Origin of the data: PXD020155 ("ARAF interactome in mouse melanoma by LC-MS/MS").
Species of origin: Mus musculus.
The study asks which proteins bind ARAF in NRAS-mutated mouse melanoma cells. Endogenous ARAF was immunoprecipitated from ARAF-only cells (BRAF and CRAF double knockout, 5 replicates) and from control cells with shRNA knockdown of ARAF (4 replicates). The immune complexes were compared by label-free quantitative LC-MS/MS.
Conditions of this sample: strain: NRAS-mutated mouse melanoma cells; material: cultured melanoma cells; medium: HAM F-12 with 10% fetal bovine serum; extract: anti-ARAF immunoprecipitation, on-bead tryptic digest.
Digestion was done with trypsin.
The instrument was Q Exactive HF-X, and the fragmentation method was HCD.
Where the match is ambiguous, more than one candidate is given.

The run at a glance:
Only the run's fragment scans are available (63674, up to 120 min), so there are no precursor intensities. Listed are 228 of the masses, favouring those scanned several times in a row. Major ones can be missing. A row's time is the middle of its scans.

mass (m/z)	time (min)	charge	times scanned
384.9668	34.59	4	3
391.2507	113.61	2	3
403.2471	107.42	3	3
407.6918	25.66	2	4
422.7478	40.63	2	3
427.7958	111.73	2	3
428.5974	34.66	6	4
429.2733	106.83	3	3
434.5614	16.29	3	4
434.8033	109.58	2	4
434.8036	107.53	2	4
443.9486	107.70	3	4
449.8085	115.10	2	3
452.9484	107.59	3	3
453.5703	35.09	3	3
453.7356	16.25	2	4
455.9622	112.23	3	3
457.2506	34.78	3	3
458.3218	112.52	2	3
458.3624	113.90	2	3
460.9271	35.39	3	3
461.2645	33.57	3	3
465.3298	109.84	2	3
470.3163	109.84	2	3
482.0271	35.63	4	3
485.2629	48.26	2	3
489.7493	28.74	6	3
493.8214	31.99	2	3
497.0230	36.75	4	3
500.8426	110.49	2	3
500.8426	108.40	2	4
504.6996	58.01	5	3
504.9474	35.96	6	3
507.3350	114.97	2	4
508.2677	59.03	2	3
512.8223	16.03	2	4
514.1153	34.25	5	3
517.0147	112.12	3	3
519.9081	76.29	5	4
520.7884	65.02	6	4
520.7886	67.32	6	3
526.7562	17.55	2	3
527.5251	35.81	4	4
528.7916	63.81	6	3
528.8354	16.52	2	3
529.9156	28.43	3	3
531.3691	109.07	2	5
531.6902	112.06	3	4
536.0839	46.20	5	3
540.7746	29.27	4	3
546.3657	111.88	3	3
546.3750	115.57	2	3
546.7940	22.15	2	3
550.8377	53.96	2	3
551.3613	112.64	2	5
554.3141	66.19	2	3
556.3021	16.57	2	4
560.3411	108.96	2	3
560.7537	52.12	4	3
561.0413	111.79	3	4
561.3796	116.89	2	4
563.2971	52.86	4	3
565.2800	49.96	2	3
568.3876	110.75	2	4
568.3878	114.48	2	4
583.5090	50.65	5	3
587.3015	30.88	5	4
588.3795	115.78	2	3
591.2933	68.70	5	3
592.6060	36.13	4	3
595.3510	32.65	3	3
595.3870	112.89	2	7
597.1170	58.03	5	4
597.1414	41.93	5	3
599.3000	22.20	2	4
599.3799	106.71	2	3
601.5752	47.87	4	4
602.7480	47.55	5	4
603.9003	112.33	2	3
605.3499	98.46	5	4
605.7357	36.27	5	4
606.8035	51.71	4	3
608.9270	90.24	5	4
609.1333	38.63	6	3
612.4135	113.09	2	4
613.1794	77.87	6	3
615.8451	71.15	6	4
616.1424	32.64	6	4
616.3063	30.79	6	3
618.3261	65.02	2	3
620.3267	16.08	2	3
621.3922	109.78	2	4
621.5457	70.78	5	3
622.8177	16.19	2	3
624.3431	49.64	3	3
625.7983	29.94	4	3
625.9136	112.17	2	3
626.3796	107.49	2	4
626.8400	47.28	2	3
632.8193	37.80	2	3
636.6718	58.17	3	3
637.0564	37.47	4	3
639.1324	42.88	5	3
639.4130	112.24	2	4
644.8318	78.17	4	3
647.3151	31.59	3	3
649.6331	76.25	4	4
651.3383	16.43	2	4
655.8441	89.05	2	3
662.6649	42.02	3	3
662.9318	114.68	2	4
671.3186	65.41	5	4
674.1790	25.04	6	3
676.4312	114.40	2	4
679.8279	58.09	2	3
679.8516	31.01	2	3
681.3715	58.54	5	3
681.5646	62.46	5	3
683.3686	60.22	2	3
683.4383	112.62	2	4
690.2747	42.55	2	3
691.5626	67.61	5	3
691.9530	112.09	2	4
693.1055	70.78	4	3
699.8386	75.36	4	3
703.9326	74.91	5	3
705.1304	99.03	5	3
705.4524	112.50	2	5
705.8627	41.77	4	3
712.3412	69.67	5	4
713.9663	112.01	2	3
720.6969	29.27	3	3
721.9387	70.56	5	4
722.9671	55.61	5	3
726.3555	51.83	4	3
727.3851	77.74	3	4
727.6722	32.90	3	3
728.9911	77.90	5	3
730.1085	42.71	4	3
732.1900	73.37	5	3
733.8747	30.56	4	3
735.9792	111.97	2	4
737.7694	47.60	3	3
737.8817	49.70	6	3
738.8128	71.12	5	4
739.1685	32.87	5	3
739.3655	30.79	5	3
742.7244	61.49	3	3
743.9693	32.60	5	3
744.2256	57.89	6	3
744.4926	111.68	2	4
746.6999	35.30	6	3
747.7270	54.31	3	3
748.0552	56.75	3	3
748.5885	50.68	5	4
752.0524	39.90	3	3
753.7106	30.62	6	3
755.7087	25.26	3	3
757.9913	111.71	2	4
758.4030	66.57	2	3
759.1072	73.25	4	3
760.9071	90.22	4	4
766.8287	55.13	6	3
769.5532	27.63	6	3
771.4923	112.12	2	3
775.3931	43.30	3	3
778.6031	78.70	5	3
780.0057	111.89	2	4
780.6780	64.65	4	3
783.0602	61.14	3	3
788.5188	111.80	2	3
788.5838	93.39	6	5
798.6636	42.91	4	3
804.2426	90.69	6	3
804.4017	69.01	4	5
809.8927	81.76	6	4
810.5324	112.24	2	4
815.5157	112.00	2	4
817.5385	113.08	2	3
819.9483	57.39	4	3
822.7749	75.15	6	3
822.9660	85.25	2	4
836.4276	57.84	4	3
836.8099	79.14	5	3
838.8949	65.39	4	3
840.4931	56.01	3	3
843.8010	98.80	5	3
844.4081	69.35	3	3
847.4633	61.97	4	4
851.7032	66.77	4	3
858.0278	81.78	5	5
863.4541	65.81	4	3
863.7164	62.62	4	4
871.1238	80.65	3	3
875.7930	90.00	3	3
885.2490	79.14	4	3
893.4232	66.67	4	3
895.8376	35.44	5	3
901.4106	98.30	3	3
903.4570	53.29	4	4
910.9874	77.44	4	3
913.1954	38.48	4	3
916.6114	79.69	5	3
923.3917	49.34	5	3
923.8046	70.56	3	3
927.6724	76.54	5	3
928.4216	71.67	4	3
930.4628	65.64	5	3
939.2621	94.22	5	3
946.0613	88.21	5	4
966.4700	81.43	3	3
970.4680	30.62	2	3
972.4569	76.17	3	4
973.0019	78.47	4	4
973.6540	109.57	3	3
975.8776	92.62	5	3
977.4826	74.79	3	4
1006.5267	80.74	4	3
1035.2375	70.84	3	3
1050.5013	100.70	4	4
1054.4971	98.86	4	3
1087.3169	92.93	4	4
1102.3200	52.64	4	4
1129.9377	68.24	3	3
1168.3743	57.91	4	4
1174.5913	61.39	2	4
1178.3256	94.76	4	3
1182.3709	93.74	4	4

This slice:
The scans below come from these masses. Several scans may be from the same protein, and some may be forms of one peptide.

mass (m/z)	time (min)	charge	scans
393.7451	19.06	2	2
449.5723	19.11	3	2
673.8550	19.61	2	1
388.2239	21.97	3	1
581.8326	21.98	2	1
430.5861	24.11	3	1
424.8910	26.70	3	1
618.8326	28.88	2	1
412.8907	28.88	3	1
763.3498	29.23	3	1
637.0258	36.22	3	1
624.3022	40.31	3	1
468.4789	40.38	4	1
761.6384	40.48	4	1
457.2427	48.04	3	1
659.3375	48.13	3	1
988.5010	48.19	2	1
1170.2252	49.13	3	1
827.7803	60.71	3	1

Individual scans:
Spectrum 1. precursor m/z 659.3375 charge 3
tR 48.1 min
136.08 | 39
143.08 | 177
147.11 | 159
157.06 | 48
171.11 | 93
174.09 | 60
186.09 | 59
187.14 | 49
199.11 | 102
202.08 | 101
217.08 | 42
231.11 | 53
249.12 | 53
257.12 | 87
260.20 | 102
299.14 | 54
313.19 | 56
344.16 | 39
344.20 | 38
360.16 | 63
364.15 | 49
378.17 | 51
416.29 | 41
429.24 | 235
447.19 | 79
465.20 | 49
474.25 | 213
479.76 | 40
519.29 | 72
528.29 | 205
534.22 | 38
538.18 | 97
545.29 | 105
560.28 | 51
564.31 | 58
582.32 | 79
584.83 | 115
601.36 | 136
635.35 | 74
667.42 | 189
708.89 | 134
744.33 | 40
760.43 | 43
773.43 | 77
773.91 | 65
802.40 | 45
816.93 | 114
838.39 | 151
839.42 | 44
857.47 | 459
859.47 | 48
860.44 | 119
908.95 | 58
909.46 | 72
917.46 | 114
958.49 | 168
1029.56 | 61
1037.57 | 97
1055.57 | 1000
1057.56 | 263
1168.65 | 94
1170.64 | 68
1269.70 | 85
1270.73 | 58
Ranking:
1. AANSSEFTLPTPSKAPTEK (prob. 0.99)
Protein: Ubinuclein-1 (Ubn1, Q4G0F8)
Peak assignments:
ion	m/z
y(10)+	1055.57
y(8)+	857.47
y(8)++	429.24
y(4)+	474.25
y(10)++	528.29
b(2)+	143.08
y(1)+	147.11
y(13)++	708.89
y(16)++	860.44
y(11)++	584.83
y(17)++	917.46
y(15)++	816.93
y(5)+	545.29
internal PT	199.11
internal NS	202.08
y(10)-H2O+	1037.57
y(11)+	1168.65
internal PT-CO	171.11
b(3)+	257.12
y(12)+	1269.70
internal PTPSKA	582.32
y(12)++	635.35
y(10)-H2O++	519.29
internal EFT-H2O	360.16
internal NS-CO	174.09
internal AN	186.09
y(17)-NH3++	908.95
internal PSK	313.19
internal FT-H2O	231.11
internal FT	249.12
internal EFT	378.17
internal SEFT	465.20
internal SEF	364.15
internal SE	217.08
b(4)+	344.16

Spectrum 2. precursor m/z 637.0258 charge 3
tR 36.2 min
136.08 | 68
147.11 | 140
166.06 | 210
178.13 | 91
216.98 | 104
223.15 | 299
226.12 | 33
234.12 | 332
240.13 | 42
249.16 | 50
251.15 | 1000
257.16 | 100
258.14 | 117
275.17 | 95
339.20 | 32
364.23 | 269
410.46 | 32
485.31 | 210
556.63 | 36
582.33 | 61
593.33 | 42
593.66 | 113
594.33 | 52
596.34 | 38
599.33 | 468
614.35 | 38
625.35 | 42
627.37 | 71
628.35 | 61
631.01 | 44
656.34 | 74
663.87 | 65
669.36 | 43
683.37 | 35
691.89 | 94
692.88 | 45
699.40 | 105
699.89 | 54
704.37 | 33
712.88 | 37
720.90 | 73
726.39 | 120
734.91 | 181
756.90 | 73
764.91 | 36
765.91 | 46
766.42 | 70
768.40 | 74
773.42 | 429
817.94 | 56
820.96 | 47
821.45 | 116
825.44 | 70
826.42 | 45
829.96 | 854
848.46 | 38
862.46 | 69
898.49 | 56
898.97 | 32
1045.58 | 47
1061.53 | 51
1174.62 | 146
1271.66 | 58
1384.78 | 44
Ranking:
1. LHLYEQGGRLKEPLQK (prob. 0.99)
Protein: Ubinuclein-1 (Ubn1, Q4G0F8)
Peak assignments:
ion	m/z
b(2)+	251.15
y(14)++	829.96
y(15)+++	599.33
y(13)++	773.42
a(2)+	223.15
b(3)+	364.23
y(4)+	485.31
y(1)+	147.11
y(2)-NH3+	258.14
y(14)-NH3++	821.45
y(2)-H2O+	257.16
y(2)+	275.17
y(12)++	691.89
b(5)+	656.34
y(11)++	627.37
imm(Y)	136.08
a(5)+	628.35
b(14)++	817.94
y(15)++	898.49
y(14)-H2O++	820.96
parent-H2O+++	631.01
y(5)-H2O+	596.34
y(5)+	614.35
b(12)++	712.88
y(13)-NH3++	764.91
b(12)-NH3++	704.37
internal PLQ	339.20

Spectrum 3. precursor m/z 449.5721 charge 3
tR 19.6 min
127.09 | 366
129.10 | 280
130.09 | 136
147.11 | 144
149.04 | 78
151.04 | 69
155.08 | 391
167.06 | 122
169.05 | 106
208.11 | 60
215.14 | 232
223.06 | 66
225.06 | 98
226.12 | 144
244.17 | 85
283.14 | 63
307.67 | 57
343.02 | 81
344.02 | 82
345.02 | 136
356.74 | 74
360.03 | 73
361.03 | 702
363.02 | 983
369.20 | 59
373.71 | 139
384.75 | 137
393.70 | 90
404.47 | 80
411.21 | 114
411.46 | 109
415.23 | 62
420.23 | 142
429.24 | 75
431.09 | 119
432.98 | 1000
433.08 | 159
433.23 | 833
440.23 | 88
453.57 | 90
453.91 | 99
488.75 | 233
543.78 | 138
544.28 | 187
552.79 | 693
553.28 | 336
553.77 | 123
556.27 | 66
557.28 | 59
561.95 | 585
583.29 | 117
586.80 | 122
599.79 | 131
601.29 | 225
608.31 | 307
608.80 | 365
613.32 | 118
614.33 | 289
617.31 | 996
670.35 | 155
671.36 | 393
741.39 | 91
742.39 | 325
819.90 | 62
Ranking:
1. LESRDLERNSK (prob. 0.99)
Protein: Ubinuclein-1 (Ubn1, Q4G0F8)
Peak assignments:
ion	m/z
y(10)++	617.31
y(9)++	552.79
y(10)-NH3++	608.80
y(10)-H2O++	608.31
y(1)-H2O+	129.10
a(2)+	215.14
b(5)+	601.29
y(9)-NH3++	544.28
y(1)+	147.11
y(6)++	373.71
y(9)-H2O++	543.78
y(1)-NH3+	130.09
b(5)-H2O+	583.29
b(9)++	557.28

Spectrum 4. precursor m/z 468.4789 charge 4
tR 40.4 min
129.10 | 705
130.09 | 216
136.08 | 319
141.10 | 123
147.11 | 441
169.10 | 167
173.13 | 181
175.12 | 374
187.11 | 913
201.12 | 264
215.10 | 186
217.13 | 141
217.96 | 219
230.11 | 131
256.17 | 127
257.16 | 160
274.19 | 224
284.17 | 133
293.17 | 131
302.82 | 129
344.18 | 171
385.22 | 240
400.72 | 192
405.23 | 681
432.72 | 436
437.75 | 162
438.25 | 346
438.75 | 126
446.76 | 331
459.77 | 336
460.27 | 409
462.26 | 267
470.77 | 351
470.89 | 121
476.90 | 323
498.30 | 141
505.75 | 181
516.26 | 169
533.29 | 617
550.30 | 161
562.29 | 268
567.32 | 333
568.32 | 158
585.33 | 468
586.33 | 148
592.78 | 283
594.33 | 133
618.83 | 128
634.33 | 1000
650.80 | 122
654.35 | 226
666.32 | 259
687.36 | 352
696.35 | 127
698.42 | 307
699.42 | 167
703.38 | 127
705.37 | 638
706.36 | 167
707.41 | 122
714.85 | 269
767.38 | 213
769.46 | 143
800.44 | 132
Ranking:
1. DVLDPFNDEEKERHK (prob. 0.90)
Protein: Ubinuclein-1 (Ubn1, Q4G0F8)
Peak assignments:
ion	m/z
a(2)+	187.11
y(1)-H2O+	129.10
y(1)+	147.11
y(11)+++	476.90
y(9)++	592.78
y(11)++	714.85
y(10)++	666.32
y(1)-NH3+	130.09
b(2)+	215.10
y(2)+	284.17
Apparently also in the isolation window: KQQISLATQMVR [z=3] - y(1)+ 175.12, b(2)+ 257.16, y(2)+ 274.19, b(3)+ 385.22, y(3)+ 405.23, b(4)+ 498.30, y(4)+ 533.29, b(5)+ 585.33, y(5)+ 634.33, y(6)+ 705.37, b(7)+ 769.46

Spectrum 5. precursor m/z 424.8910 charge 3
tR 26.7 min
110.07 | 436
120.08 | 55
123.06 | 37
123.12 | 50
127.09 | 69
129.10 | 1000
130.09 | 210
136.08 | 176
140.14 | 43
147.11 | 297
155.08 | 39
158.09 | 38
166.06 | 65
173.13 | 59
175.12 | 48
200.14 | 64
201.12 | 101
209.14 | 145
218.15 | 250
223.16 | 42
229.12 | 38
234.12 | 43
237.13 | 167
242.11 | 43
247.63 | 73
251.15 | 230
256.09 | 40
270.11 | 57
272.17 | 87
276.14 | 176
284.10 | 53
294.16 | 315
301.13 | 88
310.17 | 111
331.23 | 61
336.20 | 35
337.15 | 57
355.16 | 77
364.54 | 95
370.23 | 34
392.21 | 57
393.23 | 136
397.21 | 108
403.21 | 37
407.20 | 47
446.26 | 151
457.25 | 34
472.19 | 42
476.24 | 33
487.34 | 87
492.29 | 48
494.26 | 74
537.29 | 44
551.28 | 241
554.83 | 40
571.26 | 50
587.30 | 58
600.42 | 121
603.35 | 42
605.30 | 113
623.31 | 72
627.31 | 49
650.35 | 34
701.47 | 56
Ranking:
1. LHPTSSVGPSYK (prob. 0.99)
Protein: Ubinuclein-1 (Ubn1, Q4G0F8)
Peak assignments:
ion	m/z
y(1)-H2O+	129.10
imm(H)	110.07
y(1)+	147.11
y(5)+	551.28
b(2)+	251.15
y(1)-NH3+	130.09
imm(Y)	136.08
y(5)++	276.14
b(6)-H2O+	605.30
y(2)+	310.17
y(3)+	397.21
y(4)+	494.26
y(4)++	247.63
b(6)+	623.31
internal GPS	242.11
a(2)+	223.16
y(6)+	650.35
y(4)-H2O+	476.24

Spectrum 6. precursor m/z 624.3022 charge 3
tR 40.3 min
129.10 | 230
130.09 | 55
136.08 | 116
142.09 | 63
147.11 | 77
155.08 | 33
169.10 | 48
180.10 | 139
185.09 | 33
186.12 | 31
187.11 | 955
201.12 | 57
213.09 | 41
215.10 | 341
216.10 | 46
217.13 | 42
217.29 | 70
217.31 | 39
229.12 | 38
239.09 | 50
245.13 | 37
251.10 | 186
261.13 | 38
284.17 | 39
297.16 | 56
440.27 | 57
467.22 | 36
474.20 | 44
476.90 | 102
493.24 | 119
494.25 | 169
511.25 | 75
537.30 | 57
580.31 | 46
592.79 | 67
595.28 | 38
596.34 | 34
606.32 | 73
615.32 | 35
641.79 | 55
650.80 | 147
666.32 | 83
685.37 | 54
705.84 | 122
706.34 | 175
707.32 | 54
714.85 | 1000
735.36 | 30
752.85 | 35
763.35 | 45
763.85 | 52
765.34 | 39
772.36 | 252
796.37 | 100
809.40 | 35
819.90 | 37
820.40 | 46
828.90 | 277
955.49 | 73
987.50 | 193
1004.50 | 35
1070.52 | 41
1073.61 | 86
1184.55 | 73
The same neutral mass as scan 4, in a different charge state and at about the same time. Recurring here: scan 4's b(2)+, y(1)+, y(2)+, y(9)++, y(10)++ and y(11)++.
Ranking:
1. DVLDPFNDEEKERHK (prob. 0.99)
Protein: Ubinuclein-1 (Ubn1, Q4G0F8)
Peak assignments:
ion	m/z
y(11)++	714.85
a(2)+	187.11
b(2)+	215.10
y(13)++	828.90
y(12)++	772.36
y(1)-H2O+	129.10
y(11)-NH3++	706.34
y(11)-H2O++	705.84
y(10)++	666.32
y(1)+	147.11
y(7)+	955.49
y(9)++	592.79
y(3)+	440.27
internal LD-CO	201.12
y(1)-NH3+	130.09
y(12)-NH3++	763.85
y(13)-H2O++ M+1	820.40
internal DPFN	474.20
internal PF-CO	217.13
y(8)+	1070.52
internal DP	213.09
y(2)+	284.17
internal LD	229.12
internal PF	245.13
y(13)-H2O++	819.90
internal DP-CO	185.09

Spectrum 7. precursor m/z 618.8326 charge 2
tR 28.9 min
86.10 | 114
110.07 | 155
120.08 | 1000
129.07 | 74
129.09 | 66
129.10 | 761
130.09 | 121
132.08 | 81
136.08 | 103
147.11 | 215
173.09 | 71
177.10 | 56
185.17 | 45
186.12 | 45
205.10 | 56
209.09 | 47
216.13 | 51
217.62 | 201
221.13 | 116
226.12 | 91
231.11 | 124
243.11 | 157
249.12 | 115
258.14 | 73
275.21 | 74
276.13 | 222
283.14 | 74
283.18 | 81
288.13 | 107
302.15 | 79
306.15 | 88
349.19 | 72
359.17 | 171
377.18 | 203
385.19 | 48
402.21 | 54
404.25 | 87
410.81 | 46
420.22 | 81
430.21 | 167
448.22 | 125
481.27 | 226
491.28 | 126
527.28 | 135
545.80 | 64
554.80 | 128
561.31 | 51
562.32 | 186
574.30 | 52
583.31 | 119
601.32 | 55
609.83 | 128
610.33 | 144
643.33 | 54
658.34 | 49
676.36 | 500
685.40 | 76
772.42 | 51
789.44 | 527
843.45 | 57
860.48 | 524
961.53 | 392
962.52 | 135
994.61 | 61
Ranking:
1. AGFTALNASKEK (prob. 0.99)
Protein: Ubinuclein-1 (Ubn1, Q4G0F8)
Peak assignments:
ion	m/z
imm(F)	120.08
y(1)-H2O+	129.10
y(7)+	789.44
y(8)+	860.48
y(6)+	676.36
y(9)+	961.53
b(3)+	276.13
y(1)+	147.11
b(4)+	377.18
y(5)+	562.32
b(4)-H2O+	359.17
b(5)-H2O+	430.21
parent-NH3++	610.33
y(10)++	554.80
parent-H2O++	609.83
y(4)+	491.28
b(5)+	448.22
internal FT-H2O	231.11
y(1)-NH3+	130.09
y(11)++	583.31
internal FT-CO	221.13
internal FT	249.12
imm(L/I)	86.10
internal GFT-H2O	288.13
internal GFT	306.15
y(3)+	404.25
a(5)+	420.22
b(2)+	129.07
y(2)-H2O+	258.14
a(4)+	349.19
internal TA	173.09
y(10)-H2O++	545.80
y(8)-NH3+	843.45
internal GF-CO	177.10
internal GF	205.10
y(11)-H2O++	574.30
b(6)+	561.31
y(7)-NH3+	772.42
internal SK	216.13

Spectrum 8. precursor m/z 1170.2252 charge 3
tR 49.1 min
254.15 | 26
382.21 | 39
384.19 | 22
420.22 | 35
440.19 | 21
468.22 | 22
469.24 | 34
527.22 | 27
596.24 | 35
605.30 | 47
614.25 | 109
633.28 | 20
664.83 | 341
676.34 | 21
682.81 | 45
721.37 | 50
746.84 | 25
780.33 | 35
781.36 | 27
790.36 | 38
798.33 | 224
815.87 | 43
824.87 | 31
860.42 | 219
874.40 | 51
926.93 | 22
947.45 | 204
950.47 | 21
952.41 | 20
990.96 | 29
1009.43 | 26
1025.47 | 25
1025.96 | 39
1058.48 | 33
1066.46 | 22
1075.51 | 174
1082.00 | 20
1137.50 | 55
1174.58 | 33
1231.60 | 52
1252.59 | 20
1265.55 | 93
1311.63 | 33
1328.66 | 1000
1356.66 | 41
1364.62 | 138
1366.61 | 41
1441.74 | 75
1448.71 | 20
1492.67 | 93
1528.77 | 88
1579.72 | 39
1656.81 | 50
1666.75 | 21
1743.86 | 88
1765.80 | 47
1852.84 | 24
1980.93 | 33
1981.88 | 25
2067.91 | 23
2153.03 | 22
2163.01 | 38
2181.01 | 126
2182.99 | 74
Ranking:
1. HGASSSSPSPGGGAQVQSSVSGASLPGVQSPSAGQSASR (prob. 0.99)
Protein: Ubinuclein-1 (Ubn1, Q4G0F8)
Peak assignments:
ion	m/z
y(14)+	1328.66
y(14)++	664.83
b(9)+	798.33
y(9)+	860.42
y(10)+	947.45
y(11)+	1075.51
b(16)+	1364.62
b(25)+	2181.01
b(7)+	614.25
b(15)+	1265.55
b(17)+	1492.67
y(19)+	1743.86
y(16)+	1528.77
y(15)+	1441.74
b(14)+	1137.50
y(13)+	1231.60
b(20)-H2O++	874.40
y(18)+	1656.81
y(15)++	721.37
b(20)+	1765.80
y(6)+	605.30
b(16)++	682.81
b(18)+	1579.72
b(24)-NH3++	1025.96
internal PGVQ	382.21
b(18)++	790.36
b(25)-H2O+	2163.01
y(4)+	420.22
b(9)-H2O+	780.33
b(7)-H2O+	596.24
internal PGVQS	469.24
y(12)+	1174.58
y(14)-NH3+	1311.63
y(11)-NH3+	1058.48
b(19)-H2O++	824.87
b(23)++	990.96
b(6)+	527.22
b(18)-H2O++	781.36
internal PGV	254.15
b(12)+	1009.43
b(24)-H2O++	1025.47
b(17)++	746.84
b(21)+	1852.84
b(24)+	2067.91
internal PGGGAQ	468.22
b(21)++	926.93
a(25)+	2153.03
b(13)+	1066.46
b(19)+	1666.75
y(7)+	676.34
b(5)+	440.19
b(15)++	633.28
b(25)-H2O++	1082.00
b(11)+	952.41

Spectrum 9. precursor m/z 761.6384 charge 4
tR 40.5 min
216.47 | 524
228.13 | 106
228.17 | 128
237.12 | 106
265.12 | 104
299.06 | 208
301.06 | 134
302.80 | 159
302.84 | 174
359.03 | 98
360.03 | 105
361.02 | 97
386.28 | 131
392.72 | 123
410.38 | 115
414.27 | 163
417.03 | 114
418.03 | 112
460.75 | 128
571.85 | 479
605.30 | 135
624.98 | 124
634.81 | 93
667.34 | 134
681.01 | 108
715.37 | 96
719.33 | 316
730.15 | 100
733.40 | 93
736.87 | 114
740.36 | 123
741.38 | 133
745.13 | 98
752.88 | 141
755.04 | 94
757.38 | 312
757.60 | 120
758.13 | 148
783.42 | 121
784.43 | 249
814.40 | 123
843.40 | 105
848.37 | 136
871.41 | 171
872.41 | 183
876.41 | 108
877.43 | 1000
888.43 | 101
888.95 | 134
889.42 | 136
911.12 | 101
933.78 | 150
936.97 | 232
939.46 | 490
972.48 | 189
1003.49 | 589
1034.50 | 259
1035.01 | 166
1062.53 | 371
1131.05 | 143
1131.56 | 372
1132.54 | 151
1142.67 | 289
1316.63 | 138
Ranking:
1. KVSVPSGQHGGPTTLLSEHQGGGLNTGANSR (prob. 0.90)
Protein: Ubinuclein-1 (Ubn1, Q4G0F8)
Peak assignments:
ion	m/z
y(27)+++	877.43
y(11)+	1003.49
y(29)+++	939.46
y(12)+	1131.56
y(22)++	1062.53
y(7)+	719.33
parent-NH3++++	757.38
y(30)+++	972.48
y(9)-NH3+	872.41
b(4)+	414.27
y(23)++	1131.05
y(6)+	605.30
b(14)++	667.34
a(4)+	386.28
b(2)+	228.17
b(9)++	460.75
y(8)-H2O+	814.40
b(8)+	783.42
b(20)+++	681.01
internal LN	228.13
b(15)-NH3++	715.37
y(13)++	634.81

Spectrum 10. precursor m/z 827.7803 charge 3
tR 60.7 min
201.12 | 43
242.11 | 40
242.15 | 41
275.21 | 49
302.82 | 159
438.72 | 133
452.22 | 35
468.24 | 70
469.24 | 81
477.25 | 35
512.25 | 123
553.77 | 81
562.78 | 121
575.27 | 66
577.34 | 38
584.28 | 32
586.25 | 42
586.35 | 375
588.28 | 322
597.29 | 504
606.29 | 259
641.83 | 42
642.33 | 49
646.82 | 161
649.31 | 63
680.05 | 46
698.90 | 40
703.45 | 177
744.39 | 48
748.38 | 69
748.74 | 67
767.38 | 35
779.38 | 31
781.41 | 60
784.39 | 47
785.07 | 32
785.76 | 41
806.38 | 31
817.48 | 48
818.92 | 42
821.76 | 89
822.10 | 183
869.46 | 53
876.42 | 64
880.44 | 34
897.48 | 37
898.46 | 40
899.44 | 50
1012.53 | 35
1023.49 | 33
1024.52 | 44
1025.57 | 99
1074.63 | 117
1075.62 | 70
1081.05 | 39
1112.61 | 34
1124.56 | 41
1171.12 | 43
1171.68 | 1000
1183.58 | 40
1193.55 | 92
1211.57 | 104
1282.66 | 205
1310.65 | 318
Ranking:
1. (ac)-SEPHRVQFTSVPGSLNPAFLKK (prob. 0.99)
Protein: Ubinuclein-1 (Ubn1, Q4G0F8)
Peak assignments:
ion	m/z
y(11)+	1171.68
b(10)-H2O++	597.29
y(11)++	586.35
b(11)+	1310.65
b(10)++	606.29
parent-NH3+++	822.10
y(6)+	703.45
b(11)-H2O++	646.82
b(7)++	438.72
b(8)++	512.25
b(9)++	562.78
y(10)+	1074.63
b(10)+	1211.57
b(10)-H2O+	1193.55
b(9)-H2O++	553.77
internal PGSLN	469.24
b(7)+	876.42
b(5)+	649.31
y(2)+	275.21
y(7)+	817.48
internal SL	201.12
b(9)+	1124.56
internal PGS	242.11
a(10)+	1183.58
y(11)-H2O++	577.34
b(14)-H2O++	767.38
b(8)+	1023.49

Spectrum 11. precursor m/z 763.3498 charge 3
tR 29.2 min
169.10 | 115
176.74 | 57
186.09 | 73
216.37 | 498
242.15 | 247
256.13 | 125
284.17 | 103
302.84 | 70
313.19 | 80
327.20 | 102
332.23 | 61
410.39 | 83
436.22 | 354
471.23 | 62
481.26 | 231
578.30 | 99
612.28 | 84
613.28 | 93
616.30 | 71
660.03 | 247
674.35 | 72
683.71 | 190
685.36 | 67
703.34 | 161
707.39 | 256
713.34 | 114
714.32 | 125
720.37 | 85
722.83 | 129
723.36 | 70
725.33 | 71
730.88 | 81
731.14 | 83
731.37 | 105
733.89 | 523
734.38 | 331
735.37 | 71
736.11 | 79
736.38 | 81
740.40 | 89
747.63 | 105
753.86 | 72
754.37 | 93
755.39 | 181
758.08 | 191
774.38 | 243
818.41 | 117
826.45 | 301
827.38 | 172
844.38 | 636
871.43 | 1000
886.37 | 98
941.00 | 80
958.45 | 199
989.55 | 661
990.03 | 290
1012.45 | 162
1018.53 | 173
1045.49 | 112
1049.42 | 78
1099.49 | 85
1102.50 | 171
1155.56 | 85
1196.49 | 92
Ranking:
1. GQAFHATMPASSGSSPASSSSAHK (prob. 0.99)
Protein: Ubinuclein-1 (Ubn1, Q4G0F8)
Peak assignments:
ion	m/z
y(9)+	871.43
b(8)+	844.38
y(9)++	436.22
y(8)+	774.38
y(10)+	958.45
y(12)+	1102.50
b(10)+	1012.45
y(7)+	703.34
y(16)++	722.83
y(16)-NH3++	714.32
y(5)-H2O++	256.13
b(7)+	713.34
y(11)+	1045.49
y(2)+	284.17
b(13)-H2O++	613.28
b(11)+	1099.49
b(6)+	612.28
b(2)+	186.09
y(6)+	616.30
b(9)++	471.23

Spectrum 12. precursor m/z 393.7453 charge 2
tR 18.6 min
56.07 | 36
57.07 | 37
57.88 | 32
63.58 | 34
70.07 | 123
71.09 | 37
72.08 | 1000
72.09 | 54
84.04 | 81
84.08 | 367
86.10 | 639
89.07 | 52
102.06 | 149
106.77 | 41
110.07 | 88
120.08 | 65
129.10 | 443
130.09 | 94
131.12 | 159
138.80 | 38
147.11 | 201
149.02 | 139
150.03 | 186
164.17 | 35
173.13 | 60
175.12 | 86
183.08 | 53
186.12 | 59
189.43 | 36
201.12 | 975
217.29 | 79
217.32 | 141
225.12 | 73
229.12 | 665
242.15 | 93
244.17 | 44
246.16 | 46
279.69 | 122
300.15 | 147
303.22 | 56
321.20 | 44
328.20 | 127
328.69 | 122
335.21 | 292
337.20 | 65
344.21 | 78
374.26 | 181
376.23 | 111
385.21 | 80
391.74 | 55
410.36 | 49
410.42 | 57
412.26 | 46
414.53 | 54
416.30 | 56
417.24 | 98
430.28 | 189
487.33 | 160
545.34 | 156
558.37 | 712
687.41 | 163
Ranking:
1. VEALARK (prob. 0.99)
Protein: Ubinuclein-1 (Ubn1, Q4G0F8)
Peak assignments:
ion	m/z
imm(V)	72.08
a(2)+	201.12
y(5)+	558.37
b(2)+	229.12
imm(L/I)	86.10
y(1)-H2O+	129.10
imm(K-NH3)	84.08
y(6)-H2O++	335.21
y(1)+	147.11
y(3)+	374.26
y(6)+	687.41
y(4)+	487.33
imm(E)	102.06
b(3)+	300.15
y(5)++	279.69
y(1)-NH3+	130.09
imm(E-H2O)	84.04
y(6)++	344.21
y(2)+	303.22
internal ALAR	412.26
y(4)++	244.17

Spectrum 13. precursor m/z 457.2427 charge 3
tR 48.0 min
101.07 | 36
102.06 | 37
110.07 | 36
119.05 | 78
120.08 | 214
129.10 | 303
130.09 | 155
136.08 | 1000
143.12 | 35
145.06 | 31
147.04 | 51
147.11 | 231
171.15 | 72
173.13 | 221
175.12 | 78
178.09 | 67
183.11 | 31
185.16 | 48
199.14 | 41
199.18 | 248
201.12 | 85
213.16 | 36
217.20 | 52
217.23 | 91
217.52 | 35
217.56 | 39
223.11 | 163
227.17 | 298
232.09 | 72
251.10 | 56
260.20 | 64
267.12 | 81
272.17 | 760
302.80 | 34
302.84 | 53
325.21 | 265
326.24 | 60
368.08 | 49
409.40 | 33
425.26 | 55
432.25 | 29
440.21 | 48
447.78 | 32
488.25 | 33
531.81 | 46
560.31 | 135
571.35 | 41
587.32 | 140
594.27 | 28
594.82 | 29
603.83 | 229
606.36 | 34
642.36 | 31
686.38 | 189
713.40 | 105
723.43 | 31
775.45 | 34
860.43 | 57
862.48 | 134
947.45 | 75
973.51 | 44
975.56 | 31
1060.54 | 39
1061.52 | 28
Ranking:
1. YSGSLSVREMLK (prob. 0.99)
Protein: Ubinuclein-1 (Ubn1, Q4G0F8)
Peak assignments:
ion	m/z
imm(Y)	136.08
y(1)-H2O+	129.10
y(1)+	147.11
y(11)++	603.83
a(2)+	223.11
y(1)-NH3+	130.09
y(10)++	560.31
y(7)+	862.48
internal SGS	232.09
y(2)+	260.20
b(2)+	251.10
y(9)++	531.81
imm(E)	102.06
y(6)+	775.45
y(8)+	975.56
y(11)-H2O++	594.82

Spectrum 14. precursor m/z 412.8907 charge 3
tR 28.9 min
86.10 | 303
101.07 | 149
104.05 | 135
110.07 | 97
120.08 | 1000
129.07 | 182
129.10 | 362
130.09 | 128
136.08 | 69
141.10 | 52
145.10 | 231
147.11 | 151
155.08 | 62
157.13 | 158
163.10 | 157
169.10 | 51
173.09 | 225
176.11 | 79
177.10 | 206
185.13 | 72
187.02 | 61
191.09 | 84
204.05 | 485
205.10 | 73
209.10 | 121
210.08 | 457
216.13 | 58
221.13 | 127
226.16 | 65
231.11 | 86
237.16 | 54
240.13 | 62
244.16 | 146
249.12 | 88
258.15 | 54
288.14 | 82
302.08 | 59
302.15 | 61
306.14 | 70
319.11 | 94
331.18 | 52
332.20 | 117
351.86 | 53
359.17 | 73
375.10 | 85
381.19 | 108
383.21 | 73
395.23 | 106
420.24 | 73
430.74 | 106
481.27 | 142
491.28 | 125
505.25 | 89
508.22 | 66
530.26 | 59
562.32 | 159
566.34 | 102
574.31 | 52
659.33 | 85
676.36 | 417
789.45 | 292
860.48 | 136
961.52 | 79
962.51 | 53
Same neutral mass as scan 7, in a different charge state and at about the same time. The peaks in common include that scan's b(2)+, y(1)+, y(4)+, y(5)+, y(6)+, y(7)+ and y(8)+.
Ranking:
1. AGFTALNASKEK (prob. 0.99)
Protein: Ubinuclein-1 (Ubn1, Q4G0F8)
Peak assignments:
ion	m/z
imm(F)	120.08
y(6)+	676.36
y(1)-H2O+	129.10
imm(L/I)	86.10
y(7)+	789.45
internal TA-CO	145.10
internal TA	173.09
internal GF-CO	177.10
b(2)+	129.07
y(5)+	562.32
internal AL-CO	157.13
y(1)+	147.11
a(2)+	101.07
b(10)++	481.27
y(8)+	860.48
y(1)-NH3+	130.09
internal FT-CO	221.13
y(4)+	491.28
y(7)++	395.23
y(8)++	430.74
internal FT	249.12
internal FT-H2O	231.11
y(6)-NH3+	659.33
internal GFT-H2O	288.14
b(4)-H2O+	359.17
internal GF	205.10
internal AL	185.13
internal GFT	306.14
internal TA-H2O	155.08
internal SK	216.13
y(2)-H2O+	258.15
y(11)-H2O++	574.31

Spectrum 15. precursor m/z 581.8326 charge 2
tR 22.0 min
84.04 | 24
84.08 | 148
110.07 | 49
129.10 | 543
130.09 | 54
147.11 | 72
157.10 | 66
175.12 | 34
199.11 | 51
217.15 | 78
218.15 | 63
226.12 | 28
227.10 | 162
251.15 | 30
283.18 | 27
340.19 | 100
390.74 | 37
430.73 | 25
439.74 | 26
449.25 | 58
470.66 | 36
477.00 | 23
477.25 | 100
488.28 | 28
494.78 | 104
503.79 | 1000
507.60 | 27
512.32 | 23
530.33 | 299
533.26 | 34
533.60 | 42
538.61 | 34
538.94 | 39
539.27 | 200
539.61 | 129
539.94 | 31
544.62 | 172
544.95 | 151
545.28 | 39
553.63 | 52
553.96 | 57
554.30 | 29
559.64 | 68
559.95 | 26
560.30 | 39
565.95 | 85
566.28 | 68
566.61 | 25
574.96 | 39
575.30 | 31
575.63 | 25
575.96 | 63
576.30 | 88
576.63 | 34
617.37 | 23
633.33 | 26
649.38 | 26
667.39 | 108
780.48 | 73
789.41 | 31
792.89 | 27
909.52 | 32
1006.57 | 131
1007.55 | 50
Ranking:
1. GVPELHPSKAK (prob. 0.99)
Protein: Ubinuclein-1 (Ubn1, Q4G0F8)
Peak assignments:
ion	m/z
y(9)++	503.79
a(2)+	129.10
y(5)+	530.33
internal PE	227.10
imm(K-NH3)	84.08
y(9)+	1006.57
y(6)+	667.39
y(9)-H2O++	494.78
internal PEL	340.19
internal PELH	477.25
y(7)+	780.48
y(1)+	147.11
b(2)+	157.10
y(2)+	218.15
y(1)-NH3+	130.09
internal PE-CO	199.11
imm(H)	110.07
y(7)++	390.74
y(8)+	909.52
internal LH	251.15
y(6)-H2O+	649.38
b(6)+	633.33
imm(E-H2O)	84.04
y(5)-H2O+	512.32

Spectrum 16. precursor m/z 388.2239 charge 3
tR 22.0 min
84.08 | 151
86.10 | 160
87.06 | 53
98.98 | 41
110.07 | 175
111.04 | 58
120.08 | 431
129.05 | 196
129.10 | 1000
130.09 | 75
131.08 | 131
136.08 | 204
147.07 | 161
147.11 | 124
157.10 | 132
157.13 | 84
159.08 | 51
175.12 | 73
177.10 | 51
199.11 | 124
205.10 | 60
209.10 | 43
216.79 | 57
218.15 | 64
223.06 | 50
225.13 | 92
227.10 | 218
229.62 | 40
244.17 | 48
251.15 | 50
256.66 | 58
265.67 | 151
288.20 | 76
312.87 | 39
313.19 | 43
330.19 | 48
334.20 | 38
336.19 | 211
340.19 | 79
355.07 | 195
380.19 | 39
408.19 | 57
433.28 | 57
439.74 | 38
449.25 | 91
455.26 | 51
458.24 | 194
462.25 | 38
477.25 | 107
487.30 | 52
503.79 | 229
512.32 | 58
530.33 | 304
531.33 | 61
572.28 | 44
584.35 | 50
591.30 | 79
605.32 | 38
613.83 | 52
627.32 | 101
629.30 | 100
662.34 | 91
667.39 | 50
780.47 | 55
Same neutral mass as scan 15, in a different charge state and at about the same time. The peaks in common include scan 15's b(2)+, y(1)+, y(2)+, y(5)+, y(6)+, y(7)+ and y(9)++.
Ranking:
1. GVPELHPSKAK (prob. 0.99)
Protein: Ubinuclein-1 (Ubn1, Q4G0F8)
Peak assignments:
ion	m/z
a(2)+	129.10
y(5)+	530.33
y(9)++	503.79
y(9)+++	336.19
imm(H)	110.07
imm(L/I)	86.10
imm(K-NH3)	84.08
y(5)++	265.67
b(2)+	157.10
y(1)+	147.11
internal PELH	477.25
internal PEL	340.19
y(1)-NH3+	130.09
y(2)+	218.15
y(5)-H2O+	512.32
y(5)-H2O++	256.66
y(4)+	433.28
y(7)+	780.47
y(8)++	455.26
y(6)+	667.39
internal PSK	313.19
internal ELH	380.19
y(6)++	334.20

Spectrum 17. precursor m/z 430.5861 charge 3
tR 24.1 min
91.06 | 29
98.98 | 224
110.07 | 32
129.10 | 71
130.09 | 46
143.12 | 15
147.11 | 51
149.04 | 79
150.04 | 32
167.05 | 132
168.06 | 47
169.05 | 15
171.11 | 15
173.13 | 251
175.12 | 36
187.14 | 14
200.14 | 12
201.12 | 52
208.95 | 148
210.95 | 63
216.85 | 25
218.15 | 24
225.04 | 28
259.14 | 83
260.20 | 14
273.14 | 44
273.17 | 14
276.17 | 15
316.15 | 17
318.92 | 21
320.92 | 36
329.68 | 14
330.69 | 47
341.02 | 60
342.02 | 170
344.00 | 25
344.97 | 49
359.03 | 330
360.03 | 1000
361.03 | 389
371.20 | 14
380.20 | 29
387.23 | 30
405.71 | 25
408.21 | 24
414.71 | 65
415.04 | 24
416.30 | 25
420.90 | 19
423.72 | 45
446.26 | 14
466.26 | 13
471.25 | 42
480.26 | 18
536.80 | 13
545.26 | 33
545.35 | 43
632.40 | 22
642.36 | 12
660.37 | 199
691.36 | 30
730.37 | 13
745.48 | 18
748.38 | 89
Ranking:
1. RGHGHLTSLLAK (prob. 0.90)
Protein: Ubinuclein-1 (Ubn1, Q4G0F8)
Peak assignments:
ion	m/z
y(1)-H2O+	129.10
b(8)-H2O++	414.71
y(2)-NH3+	201.12
y(1)+	147.11
y(1)-NH3+	130.09
b(8)++	423.72
b(5)++	273.14
b(9)-H2O++	471.25
imm(H)	110.07
b(7)++	380.20
y(2)+	218.15
b(4)+	408.21
y(6)+	632.40
y(7)+	745.48
b(9)++	480.26
b(7)-H2O++	371.20
b(6)++	329.68
b(10)++	536.80
y(2)-H2O+	200.14

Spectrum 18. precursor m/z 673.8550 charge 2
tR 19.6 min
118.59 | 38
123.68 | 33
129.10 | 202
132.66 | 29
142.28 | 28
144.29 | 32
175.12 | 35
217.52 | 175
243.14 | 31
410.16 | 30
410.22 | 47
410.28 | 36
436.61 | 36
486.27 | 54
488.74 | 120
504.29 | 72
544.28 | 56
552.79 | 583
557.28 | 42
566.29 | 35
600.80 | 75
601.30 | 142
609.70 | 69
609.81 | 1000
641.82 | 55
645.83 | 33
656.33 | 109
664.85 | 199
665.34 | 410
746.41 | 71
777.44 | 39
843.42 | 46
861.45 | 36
Same neutral mass as scan 3, at another charge and at about the same time. The peaks in common include scan 3's b(5)+, b(9)++ and y(9)++.
Ranking:
1. LESRDLERNSK (prob. 0.99)
Protein: Ubinuclein-1 (Ubn1, Q4G0F8)
Peak assignments:
ion	m/z
y(9)++	552.79
parent-NH3++	665.34
y(1)-H2O+	129.10
parent-H2O++	664.85
b(5)+	601.30
b(10)++	600.80
y(4)+	504.29
y(6)+	746.41
y(9)-NH3++	544.28
b(4)+	486.27
b(7)+	843.42
b(9)++	557.28
y(7)+	861.45
b(2)+	243.14

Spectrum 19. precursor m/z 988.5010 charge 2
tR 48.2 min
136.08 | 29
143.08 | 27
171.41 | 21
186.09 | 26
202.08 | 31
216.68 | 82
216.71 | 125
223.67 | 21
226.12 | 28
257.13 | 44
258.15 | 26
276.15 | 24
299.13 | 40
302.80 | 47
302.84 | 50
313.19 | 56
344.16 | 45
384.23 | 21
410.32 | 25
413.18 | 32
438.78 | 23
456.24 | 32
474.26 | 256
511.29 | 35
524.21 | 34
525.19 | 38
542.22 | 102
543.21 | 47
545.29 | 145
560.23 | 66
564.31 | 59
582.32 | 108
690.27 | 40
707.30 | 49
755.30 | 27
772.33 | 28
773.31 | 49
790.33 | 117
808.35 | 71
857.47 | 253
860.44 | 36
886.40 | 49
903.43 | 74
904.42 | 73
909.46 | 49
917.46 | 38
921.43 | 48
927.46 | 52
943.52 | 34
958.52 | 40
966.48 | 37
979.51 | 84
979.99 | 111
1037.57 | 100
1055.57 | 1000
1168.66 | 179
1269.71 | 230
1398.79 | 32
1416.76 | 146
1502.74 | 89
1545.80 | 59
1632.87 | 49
The same neutral mass as scan 1, at another charge and at about the same time. Recurring here: scan 1's y(4)+, y(5)+, y(8)+, y(10)+, y(11)+, y(12)+, y(16)++ and y(17)++.
Ranking:
1. AANSSEFTLPTPSKAPTEK (prob. 0.99)
Protein: Ubinuclein-1 (Ubn1, Q4G0F8)
Peak assignments:
ion	m/z
y(10)+	1055.57
y(4)+	474.26
y(8)+	857.47
y(12)+	1269.71
y(11)+	1168.66
y(13)+	1416.76
y(5)+	545.29
b(8)-H2O+	790.33
parent-NH3++	979.99
internal PTPSKA	582.32
b(6)-H2O+	542.22
y(10)-H2O+	1037.57
b(15)+	1502.74
parent-H2O++	979.51
b(9)-H2O+	903.43
b(9)-NH3+	904.42
b(8)+	808.35
b(6)+	560.23
y(14)+	1545.80
internal PSK	313.19
b(7)+	707.30
y(15)+	1632.87
b(9)+	921.43
b(6)-NH3+	543.21
b(4)+	344.16
b(3)+	257.13
y(9)+	958.52
b(7)-NH3+	690.27
y(17)++	917.46
y(16)++	860.44
internal PTPSK	511.29
b(5)-H2O+	413.18
y(4)-H2O+	456.24
internal NS	202.08
b(2)+	143.08
y(2)-H2O+	258.15
internal AN	186.09
y(2)+	276.15
internal PSKA	384.23

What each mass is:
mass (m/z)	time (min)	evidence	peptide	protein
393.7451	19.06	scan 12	VEALARK	Ubn1
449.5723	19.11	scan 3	LESRDLERNSK	Ubn1
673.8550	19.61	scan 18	LESRDLERNSK	Ubn1
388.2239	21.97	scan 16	GVPELHPSKAK	Ubn1
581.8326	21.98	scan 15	GVPELHPSKAK	Ubn1
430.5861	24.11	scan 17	RGHGHLTSLLAK	Ubn1
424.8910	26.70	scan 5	LHPTSSVGPSYK	Ubn1
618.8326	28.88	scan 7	AGFTALNASKEK	Ubn1
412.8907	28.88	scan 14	AGFTALNASKEK	Ubn1
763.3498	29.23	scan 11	GQAFHATMPASSGSSPASSSSAHK	Ubn1
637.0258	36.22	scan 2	LHLYEQGGRLKEPLQK	Ubn1
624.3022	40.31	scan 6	DVLDPFNDEEKERHK	Ubn1
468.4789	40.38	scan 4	DVLDPFNDEEKERHK	Ubn1
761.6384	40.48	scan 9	KVSVPSGQHGGPTTLLSEHQGGGLNTGANSR	Ubn1
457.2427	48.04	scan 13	YSGSLSVREMLK	Ubn1
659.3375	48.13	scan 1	AANSSEFTLPTPSKAPTEK	Ubn1
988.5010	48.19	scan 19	AANSSEFTLPTPSKAPTEK	Ubn1
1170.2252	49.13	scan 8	HGASSSSPSPGGGAQVQSSVSGASLPGVQSPSAGQSASR	Ubn1
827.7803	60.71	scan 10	(ac)-SEPHRVQFTSVPGSLNPAFLKK	Ubn1

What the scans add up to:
- Scans 1, 2, 3, 4, 5, 6, 7, 8, 9, 10, 11, 12, 13, 14, 15, 16, 17, 18 and 19: 14 peptides of Ubinuclein-1 (Ubn1, Q4G0F8). These scans cover residues 2-23, 86-107, 223-234, 239-250, 432-447, 531-541, 577-588, 609-639, 687-705, 772-782, 851-874, 889-900 and 911-949 of its 1135 residues.